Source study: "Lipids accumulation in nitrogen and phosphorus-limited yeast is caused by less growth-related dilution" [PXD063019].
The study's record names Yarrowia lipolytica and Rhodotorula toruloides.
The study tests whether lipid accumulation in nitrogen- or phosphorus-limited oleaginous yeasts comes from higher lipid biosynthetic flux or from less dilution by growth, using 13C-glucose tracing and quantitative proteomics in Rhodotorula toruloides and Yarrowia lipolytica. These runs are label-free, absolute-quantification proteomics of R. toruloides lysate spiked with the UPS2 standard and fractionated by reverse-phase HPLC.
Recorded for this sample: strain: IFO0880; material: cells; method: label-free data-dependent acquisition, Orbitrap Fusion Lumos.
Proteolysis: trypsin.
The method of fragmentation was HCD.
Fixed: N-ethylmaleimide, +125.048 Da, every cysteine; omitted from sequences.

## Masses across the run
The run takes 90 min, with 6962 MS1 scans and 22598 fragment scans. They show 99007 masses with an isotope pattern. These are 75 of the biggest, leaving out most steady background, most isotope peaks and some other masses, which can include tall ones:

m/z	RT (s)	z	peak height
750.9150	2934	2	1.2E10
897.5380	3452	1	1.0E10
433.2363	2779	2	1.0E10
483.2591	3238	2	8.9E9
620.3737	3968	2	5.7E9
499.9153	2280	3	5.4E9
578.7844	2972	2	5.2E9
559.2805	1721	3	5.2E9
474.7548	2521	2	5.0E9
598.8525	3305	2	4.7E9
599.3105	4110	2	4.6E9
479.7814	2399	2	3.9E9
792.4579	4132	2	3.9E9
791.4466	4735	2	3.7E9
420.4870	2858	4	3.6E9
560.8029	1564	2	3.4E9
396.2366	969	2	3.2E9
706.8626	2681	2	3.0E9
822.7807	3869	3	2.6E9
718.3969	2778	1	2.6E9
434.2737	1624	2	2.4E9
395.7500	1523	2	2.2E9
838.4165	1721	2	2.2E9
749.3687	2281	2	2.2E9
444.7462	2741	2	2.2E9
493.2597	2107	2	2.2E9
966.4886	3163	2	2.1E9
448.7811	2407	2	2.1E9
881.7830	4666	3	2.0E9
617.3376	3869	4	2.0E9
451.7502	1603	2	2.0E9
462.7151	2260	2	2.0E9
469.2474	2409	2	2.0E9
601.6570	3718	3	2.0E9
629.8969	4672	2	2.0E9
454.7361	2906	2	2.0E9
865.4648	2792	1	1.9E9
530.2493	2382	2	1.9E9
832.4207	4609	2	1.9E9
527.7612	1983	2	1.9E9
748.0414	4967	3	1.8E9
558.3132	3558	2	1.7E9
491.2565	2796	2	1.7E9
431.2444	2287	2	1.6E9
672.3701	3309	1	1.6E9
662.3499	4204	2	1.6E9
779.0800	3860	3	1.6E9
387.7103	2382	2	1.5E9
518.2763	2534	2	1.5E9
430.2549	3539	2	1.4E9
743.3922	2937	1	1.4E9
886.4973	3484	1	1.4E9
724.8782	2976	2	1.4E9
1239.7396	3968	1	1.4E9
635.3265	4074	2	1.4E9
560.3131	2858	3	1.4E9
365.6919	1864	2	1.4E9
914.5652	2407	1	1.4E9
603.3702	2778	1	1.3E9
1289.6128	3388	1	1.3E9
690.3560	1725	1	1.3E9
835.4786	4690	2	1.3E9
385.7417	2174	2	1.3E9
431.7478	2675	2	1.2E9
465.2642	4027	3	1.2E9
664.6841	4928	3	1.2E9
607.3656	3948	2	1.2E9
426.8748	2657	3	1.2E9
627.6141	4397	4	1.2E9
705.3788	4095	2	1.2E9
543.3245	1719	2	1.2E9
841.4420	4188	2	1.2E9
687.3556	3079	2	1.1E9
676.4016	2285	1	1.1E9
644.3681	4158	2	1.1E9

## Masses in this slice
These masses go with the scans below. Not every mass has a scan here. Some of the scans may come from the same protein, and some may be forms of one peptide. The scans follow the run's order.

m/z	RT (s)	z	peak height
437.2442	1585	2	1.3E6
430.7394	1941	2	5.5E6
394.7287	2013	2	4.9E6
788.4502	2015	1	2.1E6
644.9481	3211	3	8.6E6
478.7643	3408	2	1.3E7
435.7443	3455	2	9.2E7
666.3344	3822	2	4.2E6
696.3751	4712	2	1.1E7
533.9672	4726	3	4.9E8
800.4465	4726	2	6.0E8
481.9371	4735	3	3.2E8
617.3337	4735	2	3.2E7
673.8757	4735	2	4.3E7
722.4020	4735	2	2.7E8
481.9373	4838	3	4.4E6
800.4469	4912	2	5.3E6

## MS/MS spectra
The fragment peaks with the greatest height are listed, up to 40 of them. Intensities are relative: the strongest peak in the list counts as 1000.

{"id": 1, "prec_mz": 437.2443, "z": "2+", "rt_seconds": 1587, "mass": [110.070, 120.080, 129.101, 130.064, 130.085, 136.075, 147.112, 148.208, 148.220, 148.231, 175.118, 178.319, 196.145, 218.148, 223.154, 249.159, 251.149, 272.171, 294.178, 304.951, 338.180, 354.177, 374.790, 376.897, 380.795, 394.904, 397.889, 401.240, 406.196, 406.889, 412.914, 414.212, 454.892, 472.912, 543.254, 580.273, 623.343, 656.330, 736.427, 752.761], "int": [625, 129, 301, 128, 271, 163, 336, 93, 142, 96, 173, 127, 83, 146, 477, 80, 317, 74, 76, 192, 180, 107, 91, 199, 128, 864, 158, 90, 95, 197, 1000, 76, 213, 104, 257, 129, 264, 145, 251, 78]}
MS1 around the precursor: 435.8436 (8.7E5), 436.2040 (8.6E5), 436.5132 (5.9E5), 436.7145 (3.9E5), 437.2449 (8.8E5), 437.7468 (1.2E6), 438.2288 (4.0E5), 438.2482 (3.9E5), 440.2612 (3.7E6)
Candidate: HIYEIAK 95%
From: Large ribosomal subunit protein uL11m (AAT19DRAFT_10161, A0A2T0A002)
Annotation:
y1 +K	147.112
y2 +A	218.148
y5 +YEI	623.343
y6 +I	736.427
b2 +HI	251.149
b3 +Y	414.212
b4 +E	543.254
b5 +I	656.330
y1-18	129.101
y1-17	130.085
a2	223.154
IYE internal	406.196
imm(H)	110.070
imm(Y)	136.075

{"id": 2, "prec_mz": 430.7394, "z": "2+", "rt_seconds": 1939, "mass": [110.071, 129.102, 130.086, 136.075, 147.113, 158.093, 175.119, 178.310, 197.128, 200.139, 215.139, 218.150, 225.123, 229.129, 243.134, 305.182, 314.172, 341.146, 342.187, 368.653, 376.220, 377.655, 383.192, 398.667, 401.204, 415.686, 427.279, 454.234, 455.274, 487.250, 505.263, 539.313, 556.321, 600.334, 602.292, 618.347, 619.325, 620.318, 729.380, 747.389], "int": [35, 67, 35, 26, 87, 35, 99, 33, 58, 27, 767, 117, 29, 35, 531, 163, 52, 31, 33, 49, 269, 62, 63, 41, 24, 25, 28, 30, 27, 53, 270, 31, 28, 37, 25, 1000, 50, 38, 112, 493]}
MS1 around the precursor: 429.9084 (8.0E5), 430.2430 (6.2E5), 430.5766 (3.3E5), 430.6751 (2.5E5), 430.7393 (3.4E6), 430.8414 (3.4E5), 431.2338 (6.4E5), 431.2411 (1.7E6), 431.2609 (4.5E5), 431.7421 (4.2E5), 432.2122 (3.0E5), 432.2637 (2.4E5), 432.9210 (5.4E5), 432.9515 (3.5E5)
Candidate: LELEASAK 99%
From: Cell division control protein (AAT19DRAFT_9270, A0A2T0AJP0)
Annotation:
y1 +K	147.113
y2 +A	218.150
y3 +S	305.182
y4 +A	376.220
y5 +E	505.263
y6 +L	618.347
y7 +E	747.389
b2 +LE	243.134
y1-18	129.102
y1-17	130.086
y2-18	200.139
y5-18	487.250
y6-18	600.334
y7-18	729.380
b2-18	225.123
a2	215.139
LEA internal	314.172
LEAS internal	401.204

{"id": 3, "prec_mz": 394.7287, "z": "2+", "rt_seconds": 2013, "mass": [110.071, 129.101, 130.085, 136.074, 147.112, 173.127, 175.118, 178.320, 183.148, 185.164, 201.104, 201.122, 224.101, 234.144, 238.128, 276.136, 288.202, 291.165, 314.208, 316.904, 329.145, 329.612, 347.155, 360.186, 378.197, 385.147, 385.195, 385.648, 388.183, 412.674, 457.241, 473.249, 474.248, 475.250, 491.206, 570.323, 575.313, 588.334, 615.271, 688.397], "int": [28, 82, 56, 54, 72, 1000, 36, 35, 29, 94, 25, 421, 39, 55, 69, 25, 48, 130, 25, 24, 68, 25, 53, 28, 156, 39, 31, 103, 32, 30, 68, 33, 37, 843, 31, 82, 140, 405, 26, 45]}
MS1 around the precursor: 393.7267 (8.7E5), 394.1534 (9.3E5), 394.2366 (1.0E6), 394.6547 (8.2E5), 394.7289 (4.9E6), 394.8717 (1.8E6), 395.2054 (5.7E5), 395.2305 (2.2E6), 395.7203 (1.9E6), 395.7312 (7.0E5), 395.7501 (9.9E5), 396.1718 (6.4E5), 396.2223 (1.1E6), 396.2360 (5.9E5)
Candidate: SLLPSGSK 99%
From: Creatinase/aminopeptidase (AAT19DRAFT_9594, A0A2T0A2N5)
Annotation:
y1 +K	147.112
y2 +S	234.144
y3 +G	291.165
y4 +S	378.197
y5 +P	475.250
y5(2+)	238.128
y6 +L	588.334
b2 +SL	201.122
b3 +L	314.208
y1-18	129.101
y1-17	130.085
y4-18	360.186
y5-18	457.241
y6-18	570.323
a2	173.127
PSGS internal	329.145

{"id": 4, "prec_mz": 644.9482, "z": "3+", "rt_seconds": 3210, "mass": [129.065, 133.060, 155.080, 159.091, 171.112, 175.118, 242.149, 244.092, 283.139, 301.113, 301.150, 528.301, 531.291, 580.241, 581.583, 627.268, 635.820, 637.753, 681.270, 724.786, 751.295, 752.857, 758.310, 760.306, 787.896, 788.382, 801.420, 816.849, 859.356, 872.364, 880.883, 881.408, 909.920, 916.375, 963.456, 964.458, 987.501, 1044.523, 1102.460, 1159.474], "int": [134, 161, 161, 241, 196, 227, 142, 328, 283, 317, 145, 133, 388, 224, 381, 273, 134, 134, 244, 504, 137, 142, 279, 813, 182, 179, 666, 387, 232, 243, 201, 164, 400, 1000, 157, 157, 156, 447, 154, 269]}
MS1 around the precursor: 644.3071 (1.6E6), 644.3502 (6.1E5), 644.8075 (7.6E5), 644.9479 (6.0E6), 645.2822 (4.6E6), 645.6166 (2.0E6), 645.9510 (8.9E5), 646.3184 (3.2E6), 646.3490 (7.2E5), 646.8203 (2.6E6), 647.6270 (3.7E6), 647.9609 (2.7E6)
Candidate: ATQLASSDGWGTMCSHR 99%
From: phosphopyruvate hydratase (AAT19DRAFT_9037, A0A2T0AIZ8)
Annotation:
y1 +R	175.118
y4 +CSH	627.268
y5 +M	758.310
y6 +T	859.356
y7 +G	916.375
y8 +W	1102.460
y9 +G	1159.474
y9(2+)	580.241
y10(2+) +D	637.753
y11(2+) +S	681.270
y12(2+) +S	724.786
y13(2+) +A	760.306
y14(2+) +L	816.849
y15(2+) +Q	880.883
b3 +ATQ	301.150
y13-18(2+)	751.295
y15-17(2+)	872.364
b2-18	155.080
b3-18	283.139
QL internal	242.149
imm(W)	159.091

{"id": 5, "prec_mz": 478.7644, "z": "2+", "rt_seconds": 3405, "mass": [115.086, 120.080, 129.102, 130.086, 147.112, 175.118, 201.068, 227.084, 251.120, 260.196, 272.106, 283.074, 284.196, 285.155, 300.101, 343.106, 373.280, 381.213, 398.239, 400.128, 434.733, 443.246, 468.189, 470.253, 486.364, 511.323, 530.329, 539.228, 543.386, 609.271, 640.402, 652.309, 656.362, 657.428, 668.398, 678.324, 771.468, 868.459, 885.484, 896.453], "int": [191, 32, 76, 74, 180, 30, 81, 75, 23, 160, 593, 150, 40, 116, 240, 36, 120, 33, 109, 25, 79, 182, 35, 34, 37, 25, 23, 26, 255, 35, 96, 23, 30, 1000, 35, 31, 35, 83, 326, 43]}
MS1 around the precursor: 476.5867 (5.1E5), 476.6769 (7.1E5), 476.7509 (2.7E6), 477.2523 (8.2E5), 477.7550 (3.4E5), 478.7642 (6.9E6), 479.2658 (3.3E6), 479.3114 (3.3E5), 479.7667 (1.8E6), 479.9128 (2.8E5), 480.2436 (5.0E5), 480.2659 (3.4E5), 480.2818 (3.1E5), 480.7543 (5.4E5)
Candidate: ACNGLLLK 99%
From: phosphopyruvate hydratase (AAT19DRAFT_9037, A0A2T0AIZ8)
Annotation:
y1 +K	147.112
y2 +L	260.196
y3 +L	373.280
y4 +L	486.364
y5 +G	543.386
y6 +N	657.428
y7 +C	885.484
y7(2+)	443.246
b2 +AC	300.101
y1-18	129.102
y1-17	130.086
y6-17	640.402
y7-17	868.459
y7-17(2+)	434.733
a2	272.106
precursor-17(2+)	470.253
GLL internal	284.196
NGL internal	285.155
CN internal	343.106
NGLL internal	398.239
CNG internal	400.128

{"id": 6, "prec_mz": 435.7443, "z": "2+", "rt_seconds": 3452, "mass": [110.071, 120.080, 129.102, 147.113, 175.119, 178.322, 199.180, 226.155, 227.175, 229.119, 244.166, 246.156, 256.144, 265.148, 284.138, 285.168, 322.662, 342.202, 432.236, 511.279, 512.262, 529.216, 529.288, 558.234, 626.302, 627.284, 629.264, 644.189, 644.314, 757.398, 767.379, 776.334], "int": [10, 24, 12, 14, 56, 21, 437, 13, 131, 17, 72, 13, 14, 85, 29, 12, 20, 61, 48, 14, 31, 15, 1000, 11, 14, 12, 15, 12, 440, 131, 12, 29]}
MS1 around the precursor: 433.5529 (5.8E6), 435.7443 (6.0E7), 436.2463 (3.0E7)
Candidate: LLDPWAR 99%
From: Creatinase/aminopeptidase (AAT19DRAFT_9594, A0A2T0A2N5)
Annotation:
y1 +R	175.119
y2 +A	246.156
y3 +W	432.236
y4 +P	529.288
y4(2+)	265.148
y5 +D	644.314
y5(2+)	322.662
y6 +L	757.398
b2 +LL	227.175
b3 +D	342.202
y4-18	511.279
y4-17	512.262
y5-18	626.302
y5-17	627.284
a2	199.180
LD internal	229.119
PW-28 internal	256.144
PW internal	284.138

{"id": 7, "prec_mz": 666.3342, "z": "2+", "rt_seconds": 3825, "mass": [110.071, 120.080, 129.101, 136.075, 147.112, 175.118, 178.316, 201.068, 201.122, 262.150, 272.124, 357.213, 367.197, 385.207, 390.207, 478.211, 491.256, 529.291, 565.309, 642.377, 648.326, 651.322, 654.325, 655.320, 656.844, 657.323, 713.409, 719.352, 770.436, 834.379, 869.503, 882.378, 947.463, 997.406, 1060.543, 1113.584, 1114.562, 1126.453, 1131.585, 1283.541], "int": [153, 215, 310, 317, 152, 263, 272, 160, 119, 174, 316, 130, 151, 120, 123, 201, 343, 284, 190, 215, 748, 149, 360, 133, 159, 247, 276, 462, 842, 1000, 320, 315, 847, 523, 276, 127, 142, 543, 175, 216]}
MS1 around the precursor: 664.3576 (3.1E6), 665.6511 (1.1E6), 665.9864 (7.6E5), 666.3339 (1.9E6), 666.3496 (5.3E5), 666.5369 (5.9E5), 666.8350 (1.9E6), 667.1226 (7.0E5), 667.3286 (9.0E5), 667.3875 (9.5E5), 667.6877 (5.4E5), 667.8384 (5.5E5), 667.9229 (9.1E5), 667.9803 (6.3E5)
Candidate: EAALLDAGIGMDR 99%
From: BY PROTMAP: gi|472586741|gb|EMS24260.1| zinc finger, C2H5-type domain containing protein [Rhodosporidium toruloides NP11] gi|647398155|emb|CDR41782.1| RHTO0S06e06194g1_1 [Rhodosporidium toruloides] (FGENESH: predicted gene_3.430, A0A0K3CB52)
Annotation:
y1 +R	175.118
y4 +GMD	478.211
y6 +GI	648.326
y7 +A	719.352
y8 +D	834.379
y9 +L	947.463
y10 +L	1060.543
y11 +A	1131.585
b3 +EAA	272.124
b4 +L	385.207
y11-18	1113.584
y11-17	1114.562
b4-18	367.197
a4	357.213
precursor-18(2+)	657.323
Looks chimeric with: RMLQLAGVEDCYTQSR/3 at m/z 665.65, with y2 262.150, y4 491.256, b4 529.291, b5 642.377, y5 654.325, b7 770.436, b8 869.503, y6 882.378, y7 997.406, y8 1126.453

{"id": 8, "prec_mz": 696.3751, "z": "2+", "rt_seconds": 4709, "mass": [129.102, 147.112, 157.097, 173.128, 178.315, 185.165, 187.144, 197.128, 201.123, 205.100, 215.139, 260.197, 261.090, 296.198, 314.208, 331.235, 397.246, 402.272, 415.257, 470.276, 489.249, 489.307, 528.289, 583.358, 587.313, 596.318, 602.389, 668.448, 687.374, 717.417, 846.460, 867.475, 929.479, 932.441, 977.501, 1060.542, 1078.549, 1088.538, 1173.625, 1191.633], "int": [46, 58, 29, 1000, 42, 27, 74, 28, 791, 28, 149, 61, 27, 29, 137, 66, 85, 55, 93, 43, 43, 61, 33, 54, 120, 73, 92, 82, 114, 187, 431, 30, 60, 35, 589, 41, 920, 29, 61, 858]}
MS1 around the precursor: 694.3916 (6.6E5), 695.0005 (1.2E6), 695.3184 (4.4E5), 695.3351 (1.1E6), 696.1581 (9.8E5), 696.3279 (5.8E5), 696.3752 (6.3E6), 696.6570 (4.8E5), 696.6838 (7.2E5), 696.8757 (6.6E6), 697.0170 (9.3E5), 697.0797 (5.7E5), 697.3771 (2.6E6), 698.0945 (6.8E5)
Candidate: TVLTMEDLSAALK 99%
From: Transcription initiation factor TFIID subunit 10 (FGENESH: predicted gene_1.245, A0A0K3C483)
Annotation:
y1 +K	147.112
y2 +L	260.197
y3 +A	331.235
y4 +A	402.272
y5 +S	489.307
y6 +L	602.389
y7 +D	717.417
y8 +E	846.460
y9 +M	977.501
y9(2+)	489.249
y10 +T	1078.549
y11 +L	1191.633
y11(2+)	596.318
b2 +TV	201.123
b3 +L	314.208
b4 +T	415.257
y1-18	129.102
y10-18	1060.542
y11-18	1173.625
y11-18(2+)	587.313
b3-18	296.198
b4-18	397.246
b5-18	528.289
a2	173.128
precursor-18(2+)	687.374
LT-28 internal	187.144
LT-18 internal	197.128
LT internal	215.139
ME internal	261.090

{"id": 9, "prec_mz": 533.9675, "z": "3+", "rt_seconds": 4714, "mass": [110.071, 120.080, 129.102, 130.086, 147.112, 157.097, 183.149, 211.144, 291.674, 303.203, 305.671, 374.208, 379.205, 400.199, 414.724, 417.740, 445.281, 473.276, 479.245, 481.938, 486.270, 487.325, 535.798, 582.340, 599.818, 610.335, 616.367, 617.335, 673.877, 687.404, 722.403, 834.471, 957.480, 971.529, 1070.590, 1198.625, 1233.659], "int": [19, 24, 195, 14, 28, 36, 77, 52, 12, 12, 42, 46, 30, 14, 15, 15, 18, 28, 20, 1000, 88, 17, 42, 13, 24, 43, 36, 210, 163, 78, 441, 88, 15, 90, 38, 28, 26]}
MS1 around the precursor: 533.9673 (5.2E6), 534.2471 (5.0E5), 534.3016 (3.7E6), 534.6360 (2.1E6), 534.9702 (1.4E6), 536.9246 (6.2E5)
Candidate: GVPLYVHFAELAGVK 99%
From: phosphopyruvate hydratase (AAT19DRAFT_9037, A0A2T0AIZ8)
Annotation:
y1 +K	147.112
y3 +GV	303.203
y5 +LA	487.325
y6 +E	616.367
y7 +A	687.404
y8 +F	834.471
y8(2+)	417.740
y9 +H	971.529
y9(2+)	486.270
y10 +V	1070.590
y10(2+)	535.798
y11 +Y	1233.659
y11(2+)	617.335
y12(2+) +L	673.877
y13(2+) +P	722.403
y13(3+)	481.938
b2 +GV	157.097
y1-17	130.086
a2	129.102
PL-28 internal	183.149
PL internal	211.144
PLY internal	374.208
YVH internal	400.199
VPLY internal	473.276
PLYVH internal	610.335
imm(H)	110.071
imm(F)	120.080

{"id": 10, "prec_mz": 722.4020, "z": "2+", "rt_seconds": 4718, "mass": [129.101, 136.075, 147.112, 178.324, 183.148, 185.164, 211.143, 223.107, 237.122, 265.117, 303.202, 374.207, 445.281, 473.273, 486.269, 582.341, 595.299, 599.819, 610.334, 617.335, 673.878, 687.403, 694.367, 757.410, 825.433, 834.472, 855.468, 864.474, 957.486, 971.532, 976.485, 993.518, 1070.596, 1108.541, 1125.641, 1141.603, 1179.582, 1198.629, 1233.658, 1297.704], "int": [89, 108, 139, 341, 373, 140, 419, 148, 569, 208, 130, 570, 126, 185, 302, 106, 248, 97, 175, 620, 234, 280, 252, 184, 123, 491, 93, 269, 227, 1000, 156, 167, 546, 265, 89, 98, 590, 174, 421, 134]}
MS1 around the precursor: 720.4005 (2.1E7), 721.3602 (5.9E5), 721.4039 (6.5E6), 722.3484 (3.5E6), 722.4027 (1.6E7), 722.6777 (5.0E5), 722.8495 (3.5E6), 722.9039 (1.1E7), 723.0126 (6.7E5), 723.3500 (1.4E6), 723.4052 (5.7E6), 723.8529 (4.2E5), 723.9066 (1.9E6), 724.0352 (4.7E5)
Against scan 9, this peptide measures about 156.09 Da lighter. Recurring here: that scan's y7, y8, y9, y9(2+), y10, y11, y11(2+) and y12(2+).
Candidate: PLYVHFAELAGVK 99%
From: phosphopyruvate hydratase (AAT19DRAFT_9037, A0A2T0AIZ8)
Annotation:
y1 +K	147.112
y3 +GV	303.202
y7	687.403
y8 +F	834.472
y9 +H	971.532
y9(2+)	486.269
y10 +V	1070.596
y11 +Y	1233.658
y11(2+)	617.335
y12(2+) +L	673.878
b2 +PL	211.143
b3 +Y	374.207
b4 +V	473.273
b5 +H	610.334
b6 +F	757.410
b8 +AE	957.486
b10 +LA	1141.603
b11 +G	1198.629
b11(2+)	599.819
b12 +V	1297.704
y1-18	129.101
a2	183.148
a4	445.281
a5	582.341
imm(Y)	136.075

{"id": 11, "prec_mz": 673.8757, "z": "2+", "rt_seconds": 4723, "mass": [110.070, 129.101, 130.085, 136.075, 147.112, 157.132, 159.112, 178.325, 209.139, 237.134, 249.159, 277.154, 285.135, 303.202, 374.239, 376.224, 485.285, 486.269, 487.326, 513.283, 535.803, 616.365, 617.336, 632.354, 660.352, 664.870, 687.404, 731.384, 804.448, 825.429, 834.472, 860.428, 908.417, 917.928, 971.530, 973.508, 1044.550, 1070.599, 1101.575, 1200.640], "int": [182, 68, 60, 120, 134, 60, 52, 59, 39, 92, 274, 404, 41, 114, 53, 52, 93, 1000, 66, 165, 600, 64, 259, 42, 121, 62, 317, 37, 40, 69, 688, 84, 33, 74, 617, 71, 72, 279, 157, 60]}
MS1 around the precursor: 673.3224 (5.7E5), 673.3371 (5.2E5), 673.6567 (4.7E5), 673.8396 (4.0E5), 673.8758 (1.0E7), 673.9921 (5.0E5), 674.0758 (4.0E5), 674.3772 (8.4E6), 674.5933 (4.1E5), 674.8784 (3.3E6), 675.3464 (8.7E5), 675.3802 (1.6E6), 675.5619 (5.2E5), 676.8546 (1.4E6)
Compared with scan 10, the neutral mass is about 97.05 Da lighter. The two peak together, so the shorter may have broken off the longer in the ion source. Shared peaks include that scan's y1, y3, y7, y8, y9, y9(2+), y10 and y11(2+). Moved by the same mass: scan 10's b3 to 277.154 (b2 here), b4 to 376.224 (b3 here), b5 to 513.283 (b4 here), b6 to 660.352 (b5 here), b8 to 860.428 (b7 here).
Candidate: LYVHFAELAGVK 99%
From: phosphopyruvate hydratase (AAT19DRAFT_9037, A0A2T0AIZ8)
Annotation:
y1 +K	147.112
y3 +GV	303.202
y4 +A	374.239
y5 +L	487.326
y6 +E	616.365
y7 +A	687.404
y8 +F	834.472
y9 +H	971.530
y9(2+)	486.269
y10 +V	1070.599
y10(2+)	535.803
y11(2+) +Y	617.336
b2 +LY	277.154
b3 +V	376.224
b4 +H	513.283
b5 +F	660.352
b6 +A	731.384
b7 +E	860.428
b8 +L	973.508
b9 +A	1044.550
b10 +G	1101.575
b11 +V	1200.640
y1-18	129.101
y1-17	130.085
a2	249.159
a4	485.285
a5	632.354
precursor-18(2+)	664.870
VH-28 internal	209.139
VH internal	237.134
HF internal	285.135
imm(H)	110.070
imm(Y)	136.075

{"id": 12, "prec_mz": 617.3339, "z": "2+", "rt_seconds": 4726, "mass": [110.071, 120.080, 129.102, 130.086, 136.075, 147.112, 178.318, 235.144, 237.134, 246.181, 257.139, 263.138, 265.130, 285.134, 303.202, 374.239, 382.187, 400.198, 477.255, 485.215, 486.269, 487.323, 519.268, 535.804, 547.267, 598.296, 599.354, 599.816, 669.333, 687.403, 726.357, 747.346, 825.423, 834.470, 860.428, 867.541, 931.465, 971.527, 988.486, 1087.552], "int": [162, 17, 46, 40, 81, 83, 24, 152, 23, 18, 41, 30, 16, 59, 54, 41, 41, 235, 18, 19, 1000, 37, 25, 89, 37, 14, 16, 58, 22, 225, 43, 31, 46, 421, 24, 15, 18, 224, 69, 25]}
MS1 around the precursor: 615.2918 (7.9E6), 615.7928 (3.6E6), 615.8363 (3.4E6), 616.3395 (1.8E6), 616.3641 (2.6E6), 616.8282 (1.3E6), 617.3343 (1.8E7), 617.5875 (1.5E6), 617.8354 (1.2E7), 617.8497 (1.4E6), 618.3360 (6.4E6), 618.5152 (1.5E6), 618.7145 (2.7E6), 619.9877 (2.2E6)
Against scan 11, the neutral mass is about 113.08 Da lighter. The two peak together, so the shorter may have broken off the longer in the ion source. The peaks in common include that scan's y3, y4, y5, y7, y8, y9, y9(2+) and y10(2+). Shifted by that mass: scan 11's b3 to 263.138 (b2 here), b4 to 400.198 (b3 here), b5 to 547.267 (b4 here), b7 to 747.346 (b6 here), b8 to 860.428 (b7 here).
Candidate: YVHFAELAGVK 99%
From: phosphopyruvate hydratase (AAT19DRAFT_9037, A0A2T0AIZ8)
Annotation:
y1 +K	147.112
y2 +V	246.181
y3 +G	303.202
y4 +A	374.239
y5 +L	487.323
y7 +AE	687.403
y8 +F	834.470
y9 +H	971.527
y9(2+)	486.269
y10(2+) +V	535.804
b2 +YV	263.138
b3 +H	400.198
b4 +F	547.267
b6 +AE	747.346
b7 +L	860.428
b8 +A	931.465
b9 +G	988.486
b10 +V	1087.552
y1-18	129.102
y1-17	130.086
b3-18	382.187
a2	235.144
a4	519.268
VH internal	237.134
HF-28 internal	257.139
HF internal	285.134
HFAE internal	485.215
imm(H)	110.071
imm(F)	120.080
imm(Y)	136.075

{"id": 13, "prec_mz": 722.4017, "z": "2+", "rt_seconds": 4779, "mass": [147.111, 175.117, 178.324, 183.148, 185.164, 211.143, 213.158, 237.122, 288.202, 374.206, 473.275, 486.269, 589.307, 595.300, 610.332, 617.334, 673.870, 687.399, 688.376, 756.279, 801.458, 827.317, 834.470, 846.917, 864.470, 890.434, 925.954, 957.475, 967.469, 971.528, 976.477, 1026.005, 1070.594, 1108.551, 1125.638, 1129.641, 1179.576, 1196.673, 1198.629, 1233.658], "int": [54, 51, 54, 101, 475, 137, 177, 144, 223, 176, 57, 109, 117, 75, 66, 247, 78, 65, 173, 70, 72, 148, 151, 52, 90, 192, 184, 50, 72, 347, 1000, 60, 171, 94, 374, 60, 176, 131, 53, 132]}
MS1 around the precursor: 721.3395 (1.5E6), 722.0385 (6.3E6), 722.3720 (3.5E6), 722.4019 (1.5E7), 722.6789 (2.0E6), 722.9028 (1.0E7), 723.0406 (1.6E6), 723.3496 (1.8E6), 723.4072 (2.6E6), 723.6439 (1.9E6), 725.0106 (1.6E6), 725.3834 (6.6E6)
Same precursor as scan 10. Recurring here: scan 10's y7, y8, y9, y9(2+), y10, y11, y11(2+) and y12(2+).
Candidate: PLYVHFAELAGVK 99%
From: phosphopyruvate hydratase (AAT19DRAFT_9037, A0A2T0AIZ8)
Annotation:
y1 +K	147.111
y7	687.399
y8 +F	834.470
y9 +H	971.528
y9(2+)	486.269
y10 +V	1070.594
y11 +Y	1233.658
y11(2+)	617.334
y12(2+) +L	673.870
b2 +PL	211.143
b3 +Y	374.206
b4 +V	473.275
b5 +H	610.332
b8 +FAE	957.475
b11 +LAG	1198.629
a2	183.148

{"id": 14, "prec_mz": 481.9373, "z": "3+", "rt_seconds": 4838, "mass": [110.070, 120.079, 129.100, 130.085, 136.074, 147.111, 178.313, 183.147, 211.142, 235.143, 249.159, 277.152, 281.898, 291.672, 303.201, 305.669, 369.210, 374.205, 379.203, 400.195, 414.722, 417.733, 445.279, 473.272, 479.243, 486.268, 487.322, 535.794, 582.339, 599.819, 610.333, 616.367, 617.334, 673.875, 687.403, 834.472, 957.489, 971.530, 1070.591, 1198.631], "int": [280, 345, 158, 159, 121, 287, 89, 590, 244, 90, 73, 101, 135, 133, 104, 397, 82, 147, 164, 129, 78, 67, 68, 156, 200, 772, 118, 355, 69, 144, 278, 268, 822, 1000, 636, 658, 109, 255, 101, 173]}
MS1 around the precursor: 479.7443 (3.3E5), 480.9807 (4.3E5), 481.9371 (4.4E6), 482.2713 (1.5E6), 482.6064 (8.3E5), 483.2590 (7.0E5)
Same neutral mass as scan 10, in a different charge state, but 2 min later. Recurring here: scan 10's y3, y7, y8, y9, y9(2+), y10, y11(2+) and y12(2+).
Candidate: PLYVHFAELAGVK 99%
From: phosphopyruvate hydratase (AAT19DRAFT_9037, A0A2T0AIZ8)
Annotation:
y1 +K	147.111
y3 +GV	303.201
y5 +LA	487.322
y6 +E	616.367
y7 +A	687.403
y8 +F	834.472
y8(2+)	417.733
y9 +H	971.530
y9(2+)	486.268
y10 +V	1070.591
y11(2+) +Y	617.334
y12(2+) +L	673.875
b2 +PL	211.142
b3 +Y	374.205
b4 +V	473.272
b5 +H	610.333
b5(2+)	305.669
b6(2+) +F	379.203
b7(2+) +A	414.722
b8 +E	957.489
b8(2+)	479.243
b9(2+) +L	535.794
b11 +AG	1198.631
b11(2+)	599.819
y1-18	129.100
y1-17	130.085
a2	183.147
a4	445.279
a5	582.339
LY-28 internal	249.159
LY internal	277.152
YVH internal	400.195
imm(H)	110.070
imm(F)	120.079
imm(Y)	136.074

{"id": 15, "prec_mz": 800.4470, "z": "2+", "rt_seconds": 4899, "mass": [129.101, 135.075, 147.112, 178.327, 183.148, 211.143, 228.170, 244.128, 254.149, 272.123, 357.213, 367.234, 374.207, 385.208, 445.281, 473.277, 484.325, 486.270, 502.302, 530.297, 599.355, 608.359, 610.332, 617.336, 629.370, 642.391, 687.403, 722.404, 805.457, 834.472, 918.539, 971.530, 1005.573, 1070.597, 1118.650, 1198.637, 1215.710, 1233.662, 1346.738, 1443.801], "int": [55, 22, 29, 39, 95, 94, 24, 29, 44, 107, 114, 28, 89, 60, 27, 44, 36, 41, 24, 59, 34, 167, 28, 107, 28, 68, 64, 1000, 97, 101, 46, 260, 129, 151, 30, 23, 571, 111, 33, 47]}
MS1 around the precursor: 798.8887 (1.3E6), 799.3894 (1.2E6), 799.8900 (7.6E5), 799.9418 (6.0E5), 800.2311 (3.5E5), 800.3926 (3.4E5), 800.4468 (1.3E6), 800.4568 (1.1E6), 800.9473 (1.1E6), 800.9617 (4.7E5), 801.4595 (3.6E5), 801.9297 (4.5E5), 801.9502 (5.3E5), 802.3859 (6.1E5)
The same neutral mass as scan 9, in a different charge state, but 3 min later. Recurring here: scan 9's y7, y8, y9, y9(2+), y10, y11, y11(2+) and y13(2+).
Candidate: GVPLYVHFAELAGVK 99%
From: phosphopyruvate hydratase (AAT19DRAFT_9037, A0A2T0AIZ8)
Annotation:
y1 +K	147.112
y7	687.403
y8 +F	834.472
y9 +H	971.530
y9(2+)	486.270
y10 +V	1070.597
y11 +Y	1233.662
y11(2+)	617.336
y12 +L	1346.738
y13 +P	1443.801
y13(2+)	722.404
b3 +GVP	254.149
b4 +L	367.234
b5 +Y	530.297
b6 +V	629.370
y2-18	228.170
y4-17	357.213
a2	129.101
a5	502.302
PL-28 internal	183.148
PL internal	211.143
PLY internal	374.207
AELA internal	385.208
VPLY internal	473.277
PLYVH internal	610.332

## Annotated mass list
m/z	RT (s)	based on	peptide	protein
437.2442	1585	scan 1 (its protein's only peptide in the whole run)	HIYEIAK	Large ribosomal subunit protein uL11m (A0A2T0A002) (rests on one peptide)
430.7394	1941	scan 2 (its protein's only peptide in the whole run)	LELEASAK	Cell division control protein (A0A2T0AJP0) (rests on one peptide)
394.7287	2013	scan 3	SLLPSGSK	Creatinase/aminopeptidase (A0A2T0A2N5)
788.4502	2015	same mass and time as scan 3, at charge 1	SLLPSGSK	Creatinase/aminopeptidase (A0A2T0A2N5)
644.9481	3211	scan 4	ATQLASSDGWGTMCSHR	phosphopyruvate hydratase (A0A2T0AIZ8)
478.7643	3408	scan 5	ACNGLLLK	phosphopyruvate hydratase (A0A2T0AIZ8)
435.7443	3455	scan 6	LLDPWAR	Creatinase/aminopeptidase (A0A2T0A2N5)
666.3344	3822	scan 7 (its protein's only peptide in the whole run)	EAALLDAGIGMDR	BY PROTMAP: gi|472586741|gb|EMS24260.1| zinc finger, C2H5-type domain containing protein [Rhodosporidium toruloides NP11] gi|647398155|emb|CDR41782.1| RHTO0S06e06194g1_1 [Rhodosporidium toruloides] (A0A0K3CB52) (rests on one peptide)
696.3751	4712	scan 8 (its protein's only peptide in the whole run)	TVLTMEDLSAALK	Transcription initiation factor TFIID subunit 10 (A0A0K3C483) (rests on one peptide)
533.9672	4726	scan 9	GVPLYVHFAELAGVK	phosphopyruvate hydratase (A0A2T0AIZ8)
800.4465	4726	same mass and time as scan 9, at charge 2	GVPLYVHFAELAGVK	phosphopyruvate hydratase (A0A2T0AIZ8)
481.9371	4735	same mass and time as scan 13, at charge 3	PLYVHFAELAGVK	phosphopyruvate hydratase (A0A2T0AIZ8)
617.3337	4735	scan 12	YVHFAELAGVK	phosphopyruvate hydratase (A0A2T0AIZ8)
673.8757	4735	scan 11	LYVHFAELAGVK	phosphopyruvate hydratase (A0A2T0AIZ8)
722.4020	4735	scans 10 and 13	PLYVHFAELAGVK	phosphopyruvate hydratase (A0A2T0AIZ8)
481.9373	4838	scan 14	PLYVHFAELAGVK	phosphopyruvate hydratase (A0A2T0AIZ8)
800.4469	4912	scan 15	GVPLYVHFAELAGVK	phosphopyruvate hydratase (A0A2T0AIZ8)

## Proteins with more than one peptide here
- Scans 3 and 6: 2 peptides of Creatinase/aminopeptidase (AAT19DRAFT_9594, A0A2T0A2N5). These scans cover residues 134-141 and 514-520 of its 673 residues.
- Scans 4, 5, 9, 10, 11, 12, 13, 14 and 15: 6 peptides of phosphopyruvate hydratase (AAT19DRAFT_9037, A0A2T0AIZ8). These scans cover residues 154-168, 365-372 and 385-401 of its 473 residues.